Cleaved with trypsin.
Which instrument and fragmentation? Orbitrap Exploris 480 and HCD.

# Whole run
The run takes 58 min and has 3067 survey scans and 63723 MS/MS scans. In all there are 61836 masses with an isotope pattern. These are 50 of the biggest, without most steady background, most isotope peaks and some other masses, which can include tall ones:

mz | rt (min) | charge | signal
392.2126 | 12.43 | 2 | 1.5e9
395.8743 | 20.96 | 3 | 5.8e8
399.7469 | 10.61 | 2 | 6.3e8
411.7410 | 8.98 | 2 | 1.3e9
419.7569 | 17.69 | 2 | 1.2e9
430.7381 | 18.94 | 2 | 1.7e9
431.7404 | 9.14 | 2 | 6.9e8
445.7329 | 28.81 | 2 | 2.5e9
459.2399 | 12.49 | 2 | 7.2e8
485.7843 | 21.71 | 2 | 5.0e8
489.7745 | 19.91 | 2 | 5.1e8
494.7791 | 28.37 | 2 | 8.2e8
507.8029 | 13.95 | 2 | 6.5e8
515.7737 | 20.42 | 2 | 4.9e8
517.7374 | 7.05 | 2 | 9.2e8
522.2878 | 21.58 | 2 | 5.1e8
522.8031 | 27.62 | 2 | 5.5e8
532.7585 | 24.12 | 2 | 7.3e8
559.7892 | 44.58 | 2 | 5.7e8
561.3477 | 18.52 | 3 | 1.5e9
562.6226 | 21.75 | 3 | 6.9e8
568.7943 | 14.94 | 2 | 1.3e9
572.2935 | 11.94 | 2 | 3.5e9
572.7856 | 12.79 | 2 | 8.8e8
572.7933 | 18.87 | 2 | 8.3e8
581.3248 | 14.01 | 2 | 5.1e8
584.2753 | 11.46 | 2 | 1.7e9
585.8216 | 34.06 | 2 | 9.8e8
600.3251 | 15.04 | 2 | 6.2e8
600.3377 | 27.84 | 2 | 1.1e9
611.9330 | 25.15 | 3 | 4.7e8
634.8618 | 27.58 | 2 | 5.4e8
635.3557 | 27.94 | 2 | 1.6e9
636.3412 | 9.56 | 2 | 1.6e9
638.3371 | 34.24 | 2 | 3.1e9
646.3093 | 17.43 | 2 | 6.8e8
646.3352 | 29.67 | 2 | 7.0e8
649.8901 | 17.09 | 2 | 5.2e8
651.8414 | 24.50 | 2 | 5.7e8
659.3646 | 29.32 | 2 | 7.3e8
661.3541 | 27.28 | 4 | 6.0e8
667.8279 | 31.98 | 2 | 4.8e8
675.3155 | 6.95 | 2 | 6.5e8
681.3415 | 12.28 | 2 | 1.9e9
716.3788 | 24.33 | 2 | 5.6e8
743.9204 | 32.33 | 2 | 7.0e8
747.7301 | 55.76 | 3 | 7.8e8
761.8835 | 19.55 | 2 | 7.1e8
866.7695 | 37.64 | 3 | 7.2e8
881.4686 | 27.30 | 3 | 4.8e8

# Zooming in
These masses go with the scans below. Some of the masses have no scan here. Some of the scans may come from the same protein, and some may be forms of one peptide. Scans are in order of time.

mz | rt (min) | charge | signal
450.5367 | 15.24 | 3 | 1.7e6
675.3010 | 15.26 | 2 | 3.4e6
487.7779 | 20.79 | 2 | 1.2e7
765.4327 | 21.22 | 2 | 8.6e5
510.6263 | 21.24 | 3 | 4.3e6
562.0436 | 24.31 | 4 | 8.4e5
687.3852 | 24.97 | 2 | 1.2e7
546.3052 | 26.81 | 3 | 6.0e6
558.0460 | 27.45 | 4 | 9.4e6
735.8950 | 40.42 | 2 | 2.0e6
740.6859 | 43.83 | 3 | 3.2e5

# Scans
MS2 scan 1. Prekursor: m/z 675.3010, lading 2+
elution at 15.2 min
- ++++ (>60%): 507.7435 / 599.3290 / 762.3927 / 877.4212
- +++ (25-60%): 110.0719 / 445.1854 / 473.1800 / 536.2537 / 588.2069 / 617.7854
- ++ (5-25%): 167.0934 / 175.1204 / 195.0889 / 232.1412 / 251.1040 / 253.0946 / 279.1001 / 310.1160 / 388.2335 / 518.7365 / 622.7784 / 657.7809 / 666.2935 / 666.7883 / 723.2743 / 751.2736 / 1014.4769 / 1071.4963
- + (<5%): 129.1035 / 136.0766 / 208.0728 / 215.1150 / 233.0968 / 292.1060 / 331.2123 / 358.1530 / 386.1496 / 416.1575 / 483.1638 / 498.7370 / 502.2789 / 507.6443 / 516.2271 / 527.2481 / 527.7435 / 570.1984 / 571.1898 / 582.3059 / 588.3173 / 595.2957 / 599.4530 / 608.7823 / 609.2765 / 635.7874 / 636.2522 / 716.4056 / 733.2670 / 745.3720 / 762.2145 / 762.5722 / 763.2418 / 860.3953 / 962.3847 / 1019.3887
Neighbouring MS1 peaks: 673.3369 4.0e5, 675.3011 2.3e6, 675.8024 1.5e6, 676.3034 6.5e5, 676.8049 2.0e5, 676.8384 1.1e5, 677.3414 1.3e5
Matched peaks: Imm-H 110.0719; Imm-Y 136.0766; internal-GH-28 167.0934; y1 175.1204; internal-GH 195.0889; y2-17 215.1150; y2 232.1412; a2 251.1040; internal-HD 253.0946; b2 279.1001; internal-GHD 310.1160; y3 331.2123; internal-YGH 358.1530; y4 388.2335; internal-HDY 416.1575; a4 445.1854; b4 473.1800; y9-18(2+) 498.7370; y5 502.2789; y9(2+) 507.7435; y10-18(2+) 527.2481; y10-17(2+) 527.7435; y10(2+) 536.2537; b5-18 570.1984; y6-17 582.3059; b5 588.2069; y6 599.3290; y11-18(2+) 608.7823; y11-17(2+) 609.2765; y11(2+) 617.7854; parent-18(2+) 666.2935; parent-17(2+) 666.7883; a6 723.2743; b6-18 733.2670; y7-17 745.3720; b6 751.2736; y7 762.3927; y8-17 860.3953; y8 877.4212; y9 1014.4769; b9 1019.3887; y10 1071.4963
Peptide matches:
  DYGHDYPNGVGR (99%)
From: Homocysteine biosynthesis enzyme sulfur-incorporation domain-containing protein (C3Y92_19940, A0A4P6HRB6, Solidesulfovibrio carbinolicus)

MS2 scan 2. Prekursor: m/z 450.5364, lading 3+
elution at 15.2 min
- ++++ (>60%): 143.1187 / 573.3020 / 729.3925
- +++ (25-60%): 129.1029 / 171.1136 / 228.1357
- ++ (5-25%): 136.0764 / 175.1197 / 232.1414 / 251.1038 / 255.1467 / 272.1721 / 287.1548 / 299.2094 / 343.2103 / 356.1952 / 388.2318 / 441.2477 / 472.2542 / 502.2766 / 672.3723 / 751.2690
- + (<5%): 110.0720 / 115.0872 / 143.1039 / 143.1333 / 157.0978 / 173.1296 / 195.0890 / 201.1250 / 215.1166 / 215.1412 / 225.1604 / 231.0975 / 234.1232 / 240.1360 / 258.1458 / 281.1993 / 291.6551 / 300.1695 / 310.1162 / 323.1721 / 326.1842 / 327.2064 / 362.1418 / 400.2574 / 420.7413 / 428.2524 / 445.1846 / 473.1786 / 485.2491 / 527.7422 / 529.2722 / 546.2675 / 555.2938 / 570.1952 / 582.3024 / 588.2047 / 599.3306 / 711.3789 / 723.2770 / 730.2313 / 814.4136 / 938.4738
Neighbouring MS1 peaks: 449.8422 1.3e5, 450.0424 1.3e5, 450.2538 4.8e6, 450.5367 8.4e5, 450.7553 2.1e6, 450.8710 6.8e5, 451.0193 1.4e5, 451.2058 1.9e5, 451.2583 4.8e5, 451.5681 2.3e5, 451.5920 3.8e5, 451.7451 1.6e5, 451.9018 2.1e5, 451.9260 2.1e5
The same neutral mass as scan 1, in a different charge state and at about the same time. Recurring here: that scan's b4, b5, b6, y1, y2, y4, y5 and y6.
Matched peaks: Imm-H 110.0720; Imm-Y 136.0764; y1 175.1197; y2-17 215.1166; y2 232.1414; a2 251.1038; y6-17(2+) 291.6551; y6(2+) 300.1695; y4 388.2318; a4 445.1846; b4 473.1786; y5-17 485.2491; y5 502.2766; y10-17(2+) 527.7422; b5-18 570.1952; y6-17 582.3024; b5 588.2047; y6 599.3306; a6 723.2770; b6 751.2690
Peptide matches:
  DYGHDYPNGVGR (90%)
From: Homocysteine biosynthesis enzyme sulfur-incorporation domain-containing protein (C3Y92_19940, A0A4P6HRB6, Solidesulfovibrio carbinolicus)
Further peaks fit a co-eluting peptide: GLGVTEAPR, 2+, precursor 450.25. Ions: b2 171.1136; b3 228.1357; y2 272.1721; b4 327.2064; y3 343.2103; b5 428.2524; y4 472.2542; y5 573.3020; y6 672.3723; y7 729.3925

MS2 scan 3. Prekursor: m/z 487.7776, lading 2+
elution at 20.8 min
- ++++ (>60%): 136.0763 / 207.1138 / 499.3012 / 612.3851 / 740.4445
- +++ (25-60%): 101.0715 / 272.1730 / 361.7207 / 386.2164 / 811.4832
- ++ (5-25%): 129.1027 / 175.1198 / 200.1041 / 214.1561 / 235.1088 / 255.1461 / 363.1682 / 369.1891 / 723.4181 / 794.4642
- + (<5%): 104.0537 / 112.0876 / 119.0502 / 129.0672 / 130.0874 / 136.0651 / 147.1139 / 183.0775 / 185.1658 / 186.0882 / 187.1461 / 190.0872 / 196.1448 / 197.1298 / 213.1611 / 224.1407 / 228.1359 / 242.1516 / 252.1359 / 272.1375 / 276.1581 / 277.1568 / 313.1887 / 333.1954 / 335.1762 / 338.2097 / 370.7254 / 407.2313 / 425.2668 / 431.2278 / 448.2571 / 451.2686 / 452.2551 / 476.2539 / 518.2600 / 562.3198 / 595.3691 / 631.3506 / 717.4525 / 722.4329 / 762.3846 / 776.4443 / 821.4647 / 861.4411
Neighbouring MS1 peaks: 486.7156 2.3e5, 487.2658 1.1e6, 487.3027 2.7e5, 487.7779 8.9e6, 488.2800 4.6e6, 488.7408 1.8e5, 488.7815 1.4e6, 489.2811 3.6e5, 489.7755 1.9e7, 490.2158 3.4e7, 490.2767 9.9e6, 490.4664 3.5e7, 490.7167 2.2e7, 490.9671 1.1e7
Matched peaks: Imm-Q 101.0715; Imm-R-17 112.0876; Imm-Y 136.0763; y1 175.1198; internal-AQ 200.1041; a2 207.1138; internal-QL-28 214.1561; internal-LN 228.1359; b2 235.1088; internal-QL 242.1516; y2-17 255.1461; y2 272.1730; internal-AQL 313.1887; a3 335.1762; b3 363.1682; y3-17 369.1891; y6(2+) 370.7254; y3 386.2164; a4 448.2571; b4 476.2539; y4 499.3012; y5 612.3851; y6-17 723.4181; y6 740.4445; y7 811.4832
Peptide matches:
  YAQLLNPR (99%)
From: Homocysteine biosynthesis enzyme sulfur-incorporation domain-containing protein (C3Y92_19940, A0A4P6HRB6, Solidesulfovibrio carbinolicus)

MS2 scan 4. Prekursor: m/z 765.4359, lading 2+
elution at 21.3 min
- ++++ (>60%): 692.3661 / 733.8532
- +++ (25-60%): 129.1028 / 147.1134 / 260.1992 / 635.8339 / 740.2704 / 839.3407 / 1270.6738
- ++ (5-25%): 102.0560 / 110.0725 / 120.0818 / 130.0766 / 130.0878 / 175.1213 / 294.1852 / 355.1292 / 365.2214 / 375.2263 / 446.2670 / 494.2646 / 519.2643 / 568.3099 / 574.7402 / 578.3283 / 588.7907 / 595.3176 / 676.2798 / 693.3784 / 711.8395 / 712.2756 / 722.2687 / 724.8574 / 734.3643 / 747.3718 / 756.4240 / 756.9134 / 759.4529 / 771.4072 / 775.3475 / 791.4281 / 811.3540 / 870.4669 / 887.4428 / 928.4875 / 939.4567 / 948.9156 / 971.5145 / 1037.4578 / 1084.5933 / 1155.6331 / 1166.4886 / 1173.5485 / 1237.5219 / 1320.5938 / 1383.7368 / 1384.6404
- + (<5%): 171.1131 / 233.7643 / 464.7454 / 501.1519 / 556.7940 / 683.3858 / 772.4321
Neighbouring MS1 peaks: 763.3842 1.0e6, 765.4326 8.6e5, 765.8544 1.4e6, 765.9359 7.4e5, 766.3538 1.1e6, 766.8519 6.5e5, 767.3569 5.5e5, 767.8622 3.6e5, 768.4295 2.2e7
Matched peaks: Imm-E 102.0560; y1-18 129.1028; y1-17 130.0878; y1 147.1134; y2 260.1992; y3 375.2263; y4 446.2670; b10(2+) 578.3283; b11(2+) 635.8339; b12-18(2+) 683.3858; b12(2+) 692.3661; parent-18(2+) 756.4240; parent-17(2+) 756.9134; y7 759.4529; b6 771.4072; b7 870.4669; b8 971.5145; b9 1084.5933; b10 1155.6331; b11 1270.6738; b12 1383.7368
Peptide matches:
  RELEKDVTLADLK (99%)
From: Homocysteine biosynthesis enzyme sulfur-incorporation domain-containing protein (C3Y92_19940, A0A4P6HRB6, Solidesulfovibrio carbinolicus)

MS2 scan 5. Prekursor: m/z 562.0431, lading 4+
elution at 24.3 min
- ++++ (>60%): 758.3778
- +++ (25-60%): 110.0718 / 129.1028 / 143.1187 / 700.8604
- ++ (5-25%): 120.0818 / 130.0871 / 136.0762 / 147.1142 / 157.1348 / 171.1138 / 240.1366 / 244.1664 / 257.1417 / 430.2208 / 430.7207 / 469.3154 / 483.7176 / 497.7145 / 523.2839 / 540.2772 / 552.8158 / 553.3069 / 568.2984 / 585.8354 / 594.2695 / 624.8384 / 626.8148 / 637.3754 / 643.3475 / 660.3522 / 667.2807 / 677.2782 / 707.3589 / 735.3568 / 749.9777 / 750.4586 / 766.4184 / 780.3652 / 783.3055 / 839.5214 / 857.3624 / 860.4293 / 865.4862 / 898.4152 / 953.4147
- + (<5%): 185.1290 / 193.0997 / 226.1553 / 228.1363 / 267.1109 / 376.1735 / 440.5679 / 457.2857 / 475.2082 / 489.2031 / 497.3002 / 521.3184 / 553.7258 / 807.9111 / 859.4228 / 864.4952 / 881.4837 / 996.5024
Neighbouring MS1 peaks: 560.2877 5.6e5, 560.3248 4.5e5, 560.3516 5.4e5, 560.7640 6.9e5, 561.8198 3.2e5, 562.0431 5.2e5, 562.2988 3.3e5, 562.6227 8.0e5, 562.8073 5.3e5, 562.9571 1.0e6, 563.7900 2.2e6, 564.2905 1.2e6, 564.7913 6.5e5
Matched peaks: Imm-H 110.0718; Imm-F 120.0818; y1-18 129.1028; y1-17 130.0871; Imm-Y 136.0762; y1 147.1142; y2-18 226.1553; y2 244.1664; y4 469.3154; y15(3+) 523.2839; y11(2+) 568.2984; y12(2+) 624.8384; a8 707.3589; b8 735.3568; b9 898.4152
Peptide matches:
  IFM(+15.99)GGGVGYVIGAGTQHDPKPK (90%)
From: Homocysteine biosynthesis enzyme sulfur-incorporation domain-containing protein (C3Y92_19940, A0A4P6HRB6, Solidesulfovibrio carbinolicus)

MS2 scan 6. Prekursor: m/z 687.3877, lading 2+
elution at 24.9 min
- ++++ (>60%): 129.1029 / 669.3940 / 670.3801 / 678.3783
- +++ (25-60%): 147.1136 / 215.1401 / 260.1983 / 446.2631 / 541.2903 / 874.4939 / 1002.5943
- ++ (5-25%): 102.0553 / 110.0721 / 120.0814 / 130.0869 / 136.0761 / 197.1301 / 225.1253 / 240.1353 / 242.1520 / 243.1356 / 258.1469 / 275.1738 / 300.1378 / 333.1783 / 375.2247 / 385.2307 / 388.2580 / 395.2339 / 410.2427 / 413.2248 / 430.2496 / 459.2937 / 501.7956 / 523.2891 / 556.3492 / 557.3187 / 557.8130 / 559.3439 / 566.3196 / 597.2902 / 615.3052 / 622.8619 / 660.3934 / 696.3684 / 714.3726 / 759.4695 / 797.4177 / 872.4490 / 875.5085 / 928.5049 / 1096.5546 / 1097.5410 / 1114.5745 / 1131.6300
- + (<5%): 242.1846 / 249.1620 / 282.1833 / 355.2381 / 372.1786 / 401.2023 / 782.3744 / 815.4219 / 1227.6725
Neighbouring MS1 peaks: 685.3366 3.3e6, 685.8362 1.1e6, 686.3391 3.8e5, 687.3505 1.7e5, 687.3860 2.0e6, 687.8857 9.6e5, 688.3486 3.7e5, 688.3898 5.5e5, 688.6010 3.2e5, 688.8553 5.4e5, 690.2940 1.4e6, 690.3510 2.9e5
Relative to scan 4, the neutral mass is about 156.10 Da lighter. Shared peaks include that scan's y1, y2, y3, y4 and y7. Moved by the same mass: scan 4's b6 to 615.3052 (b5 here), b7 to 714.3726 (b6 here), b8 to 815.4219 (b7 here), b9 to 928.5049 (b8 here), b11 to 1114.5745 (b10 here).
Matched peaks: a1 102.0553; y1-18 129.1029; y1-17 130.0869; y1 147.1136; a2 215.1401; b2-18 225.1253; internal-EK-18 240.1353; b2 243.1356; internal-EK 258.1469; y2 260.1983; b3 372.1786; y3 375.2247; internal-TLAD 401.2023; y4 446.2631; y9(2+) 501.7956; y10-18(2+) 557.3187; y10-17(2+) 557.8130; y5 559.3439; y10(2+) 566.3196; b5-18 597.2902; b5 615.3052; y11(2+) 622.8619; y6 660.3934; parent-18(2+) 678.3783; b6-18 696.3684; b6 714.3726; y7 759.4695; b7-18 797.4177; b7 815.4219; y8 874.4939; b8 928.5049; y9 1002.5943; b10-18 1096.5546; b10-17 1097.5410; b10 1114.5745; y10 1131.6300
Peptide matches:
  ELEKDVTLADLK (99%)
From: Homocysteine biosynthesis enzyme sulfur-incorporation domain-containing protein (C3Y92_19940, A0A4P6HRB6, Solidesulfovibrio carbinolicus)

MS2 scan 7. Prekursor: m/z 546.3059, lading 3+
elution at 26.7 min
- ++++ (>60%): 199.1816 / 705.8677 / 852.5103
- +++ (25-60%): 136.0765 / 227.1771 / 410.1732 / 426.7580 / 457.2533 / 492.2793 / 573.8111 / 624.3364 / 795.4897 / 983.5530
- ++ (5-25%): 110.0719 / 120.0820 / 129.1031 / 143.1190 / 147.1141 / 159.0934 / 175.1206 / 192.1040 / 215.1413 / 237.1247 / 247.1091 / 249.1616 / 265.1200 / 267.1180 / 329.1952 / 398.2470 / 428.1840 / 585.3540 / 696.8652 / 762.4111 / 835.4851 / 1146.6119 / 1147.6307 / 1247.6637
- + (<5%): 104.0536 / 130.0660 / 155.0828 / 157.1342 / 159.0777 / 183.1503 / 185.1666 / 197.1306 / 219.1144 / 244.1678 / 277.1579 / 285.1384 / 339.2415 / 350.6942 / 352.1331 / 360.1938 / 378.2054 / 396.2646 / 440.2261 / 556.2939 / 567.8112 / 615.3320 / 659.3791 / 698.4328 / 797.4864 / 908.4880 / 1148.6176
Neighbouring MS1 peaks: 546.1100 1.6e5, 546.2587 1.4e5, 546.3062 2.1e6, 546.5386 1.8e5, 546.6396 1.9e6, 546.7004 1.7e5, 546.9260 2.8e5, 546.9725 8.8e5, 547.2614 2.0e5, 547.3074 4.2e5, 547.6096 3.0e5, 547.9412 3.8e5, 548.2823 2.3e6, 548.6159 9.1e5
Matched peaks: Imm-M 104.0536; Imm-Y 136.0765; internal-GP 155.0828; y1 175.1206; a2 199.1816; b2 227.1771; internal-YT-28 237.1247; internal-YT-18 247.1091; internal-IY-28 249.1616; internal-YT 265.1200; internal-IY 277.1579; internal-PLK 339.2415; internal-YMG 352.1331; internal-IYT-18 360.1938; internal-IYT 378.2054; internal-GPLK 396.2646; y7(2+) 398.2470; internal-YTY-18 410.1732; y8(2+) 426.7580; internal-YTY 428.1840; y4-17 440.2261; y4 457.2533; y9(2+) 492.2793; y10(2+) 573.8111; y5 585.3540; y11-18(2+) 615.3320; y11(2+) 624.3364; y12-18(2+) 696.8652; y6 698.4328; y12(2+) 705.8677; y13(2+) 762.4111; y7 795.4897; y8-17 835.4851; y8 852.5103; y9 983.5530; y10 1146.6119; y11 1247.6637
Peptide matches:
  IIYTYMGPLKPNAR (99%)
From: Homocysteine biosynthesis enzyme sulfur-incorporation domain-containing protein (C3Y92_19940, A0A4P6HRB6, Solidesulfovibrio carbinolicus)

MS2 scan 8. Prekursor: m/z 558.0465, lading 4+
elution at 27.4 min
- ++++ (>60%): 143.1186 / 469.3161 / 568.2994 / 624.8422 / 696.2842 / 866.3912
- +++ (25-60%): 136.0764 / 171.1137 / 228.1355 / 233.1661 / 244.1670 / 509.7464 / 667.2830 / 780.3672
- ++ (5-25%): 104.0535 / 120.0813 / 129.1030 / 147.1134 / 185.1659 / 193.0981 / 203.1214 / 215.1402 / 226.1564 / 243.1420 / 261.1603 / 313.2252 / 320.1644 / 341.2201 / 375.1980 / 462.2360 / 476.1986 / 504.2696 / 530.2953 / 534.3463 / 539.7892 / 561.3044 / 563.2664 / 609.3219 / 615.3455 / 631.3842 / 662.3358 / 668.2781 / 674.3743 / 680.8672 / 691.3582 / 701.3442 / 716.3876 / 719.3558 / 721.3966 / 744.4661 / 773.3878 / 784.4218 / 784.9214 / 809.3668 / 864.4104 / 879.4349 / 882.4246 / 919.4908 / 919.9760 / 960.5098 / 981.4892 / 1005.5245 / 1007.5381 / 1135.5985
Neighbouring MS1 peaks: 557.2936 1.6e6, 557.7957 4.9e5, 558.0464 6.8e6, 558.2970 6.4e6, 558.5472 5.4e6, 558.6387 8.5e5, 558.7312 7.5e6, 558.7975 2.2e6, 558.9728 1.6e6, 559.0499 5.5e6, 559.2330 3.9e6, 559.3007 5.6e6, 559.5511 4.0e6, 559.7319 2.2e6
Compared with scan 5, the neutral mass is about 15.99 Da lighter. The peaks in common include scan 5's y1, y2, y4, y11(2+) and y12(2+). Moved by the same mass: scan 5's b8 to 719.3558, b9 to 882.4246.
Matched peaks: Imm-M 104.0535; Imm-F 120.0813; y1-18 129.1030; Imm-Y 136.0764; internal-IG-28 143.1186; y1 147.1134; internal-IG 171.1137; y2-18 226.1564; a2 233.1661; y2 244.1670; b2 261.1603; internal-VGY 320.1644; internal-VIGA 341.2201; y4 469.3161; y9(2+) 504.2696; y10(2+) 539.7892; b6 563.2664; y11(2+) 568.2994; y12(2+) 624.8422; b7 662.3358; y13(2+) 674.3743; b8-18 701.3442; b8 719.3558; y6 721.3966; y15(2+) 784.4218; y15(2+) M+1 784.9214; b9-18 864.4104; b9 882.4246; y19(2+) 919.4908; b10 981.4892; y9 1007.5381; y11 1135.5985
Peptide matches:
  IFMGGGVGYVIGAGTQHDPKPK (99%)
From: Homocysteine biosynthesis enzyme sulfur-incorporation domain-containing protein (C3Y92_19940, A0A4P6HRB6, Solidesulfovibrio carbinolicus)

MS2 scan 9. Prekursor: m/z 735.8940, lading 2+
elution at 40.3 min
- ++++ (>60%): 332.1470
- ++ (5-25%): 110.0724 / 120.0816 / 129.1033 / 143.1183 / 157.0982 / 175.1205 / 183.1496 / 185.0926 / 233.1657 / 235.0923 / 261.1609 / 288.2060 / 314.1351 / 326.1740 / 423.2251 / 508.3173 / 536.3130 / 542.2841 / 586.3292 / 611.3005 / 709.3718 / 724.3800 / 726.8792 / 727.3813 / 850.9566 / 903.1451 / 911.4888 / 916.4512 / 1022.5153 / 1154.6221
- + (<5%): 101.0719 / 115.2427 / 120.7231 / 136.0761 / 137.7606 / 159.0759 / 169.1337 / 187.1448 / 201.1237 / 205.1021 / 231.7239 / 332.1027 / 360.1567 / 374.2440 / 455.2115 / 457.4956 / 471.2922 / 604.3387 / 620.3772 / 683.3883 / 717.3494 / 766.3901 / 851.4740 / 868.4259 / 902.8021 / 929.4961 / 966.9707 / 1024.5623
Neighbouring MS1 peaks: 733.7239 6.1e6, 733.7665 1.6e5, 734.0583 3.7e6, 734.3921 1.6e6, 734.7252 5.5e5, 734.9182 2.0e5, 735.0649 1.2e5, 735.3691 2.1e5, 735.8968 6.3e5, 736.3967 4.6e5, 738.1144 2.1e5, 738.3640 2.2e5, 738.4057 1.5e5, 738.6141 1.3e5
Matched peaks: Imm-F 120.0816; internal-PS-28 157.0982; internal-PS 185.0926; a2 233.1657; y2 235.0923; b2 261.1609; y3-18 314.1351; internal-EPV 326.1740; y3 332.1470; b3 374.2440; internal-PVEP 423.2251; internal-PVEPI 536.3130; y5 542.2841; b5-18 586.3292; b5 604.3387; b6-18 683.3883; parent-18(2+) 726.8792; parent-17(2+) 727.3813; b8-18 911.4888; b8 929.4961
Peptide matches:
  FLLTEPVEPIPSE (99%)
From: Homocysteine biosynthesis enzyme sulfur-incorporation domain-containing protein (C3Y92_19940, A0A4P6HRB6, Solidesulfovibrio carbinolicus)

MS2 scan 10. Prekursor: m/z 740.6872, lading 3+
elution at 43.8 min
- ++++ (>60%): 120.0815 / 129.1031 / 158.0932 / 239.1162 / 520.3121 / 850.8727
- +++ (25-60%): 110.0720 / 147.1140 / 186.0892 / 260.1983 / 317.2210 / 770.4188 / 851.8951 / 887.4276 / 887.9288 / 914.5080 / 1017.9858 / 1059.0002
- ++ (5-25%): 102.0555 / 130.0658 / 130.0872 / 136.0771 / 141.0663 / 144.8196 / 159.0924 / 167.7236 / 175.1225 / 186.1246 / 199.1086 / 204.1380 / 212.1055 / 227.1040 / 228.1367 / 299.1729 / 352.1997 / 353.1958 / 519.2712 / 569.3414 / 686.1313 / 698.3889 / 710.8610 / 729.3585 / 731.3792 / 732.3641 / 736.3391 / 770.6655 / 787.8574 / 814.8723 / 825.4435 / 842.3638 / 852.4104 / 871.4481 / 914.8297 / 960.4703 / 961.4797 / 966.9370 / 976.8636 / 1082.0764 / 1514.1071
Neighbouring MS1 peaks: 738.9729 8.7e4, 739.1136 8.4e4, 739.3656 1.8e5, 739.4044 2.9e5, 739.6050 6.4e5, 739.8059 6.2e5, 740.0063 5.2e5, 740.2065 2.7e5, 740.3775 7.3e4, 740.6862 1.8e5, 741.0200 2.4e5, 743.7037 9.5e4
Matched peaks: Imm-F 120.0815; y1-18 129.1031; y1-17 130.0872; Imm-Y 136.0771; y1 147.1140; a2 158.0932; b2 186.0892; y2 260.1983; y4 520.3121; y6-18 731.3792; y6-17 732.3641; y16(2+) 887.4276; y16(2+) M+1 887.9288; y18(2+) 1017.9858
Peptide matches:
  NANFATAGELSPLFNDPYLK + a calcium ion in place of two protons (+37.947 Da) (site open) (40%)
  anything else (60%)
From: Homocysteine biosynthesis enzyme sulfur-incorporation domain-containing protein (C3Y92_19940, A0A4P6HRB6, Solidesulfovibrio carbinolicus), if the peptide is right

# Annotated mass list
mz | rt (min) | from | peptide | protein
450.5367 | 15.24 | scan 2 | DYGHDYPNGVGR | Homocysteine biosynthesis enzyme sulfur-incorporation domain-containing protein (A0A4P6HRB6)
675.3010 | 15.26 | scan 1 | DYGHDYPNGVGR | Homocysteine biosynthesis enzyme sulfur-incorporation domain-containing protein (A0A4P6HRB6)
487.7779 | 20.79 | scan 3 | YAQLLNPR | Homocysteine biosynthesis enzyme sulfur-incorporation domain-containing protein (A0A4P6HRB6)
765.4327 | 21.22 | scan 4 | RELEKDVTLADLK | Homocysteine biosynthesis enzyme sulfur-incorporation domain-containing protein (A0A4P6HRB6)
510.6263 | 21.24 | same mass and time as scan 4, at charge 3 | RELEKDVTLADLK | Homocysteine biosynthesis enzyme sulfur-incorporation domain-containing protein (A0A4P6HRB6)
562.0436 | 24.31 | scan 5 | IFM(+15.99)GGGVGYVIGAGTQHDPKPK | Homocysteine biosynthesis enzyme sulfur-incorporation domain-containing protein (A0A4P6HRB6)
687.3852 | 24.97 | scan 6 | ELEKDVTLADLK | Homocysteine biosynthesis enzyme sulfur-incorporation domain-containing protein (A0A4P6HRB6)
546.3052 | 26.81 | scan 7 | IIYTYMGPLKPNAR | Homocysteine biosynthesis enzyme sulfur-incorporation domain-containing protein (A0A4P6HRB6)
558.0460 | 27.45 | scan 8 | IFMGGGVGYVIGAGTQHDPKPK | Homocysteine biosynthesis enzyme sulfur-incorporation domain-containing protein (A0A4P6HRB6)
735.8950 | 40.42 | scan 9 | FLLTEPVEPIPSE | Homocysteine biosynthesis enzyme sulfur-incorporation domain-containing protein (A0A4P6HRB6)
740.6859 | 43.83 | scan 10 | NANFATAGELSPLFNDPYLK with a calcium ion in place of two protons (+37.947 Da); the site is not settled (only a guess) | Homocysteine biosynthesis enzyme sulfur-incorporation domain-containing protein (A0A4P6HRB6), if the peptide is right

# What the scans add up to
- Scans 1, 2, 3, 4, 5, 6, 7, 8 and 9: 7 peptides of Homocysteine biosynthesis enzyme sulfur-incorporation domain-containing protein (C3Y92_19940, A0A4P6HRB6, Solidesulfovibrio carbinolicus). These scans cover residues 146-166, 182-195, 223-244, 316-327 and 376-388 of its 388 residues. Scan 10 may belong here too.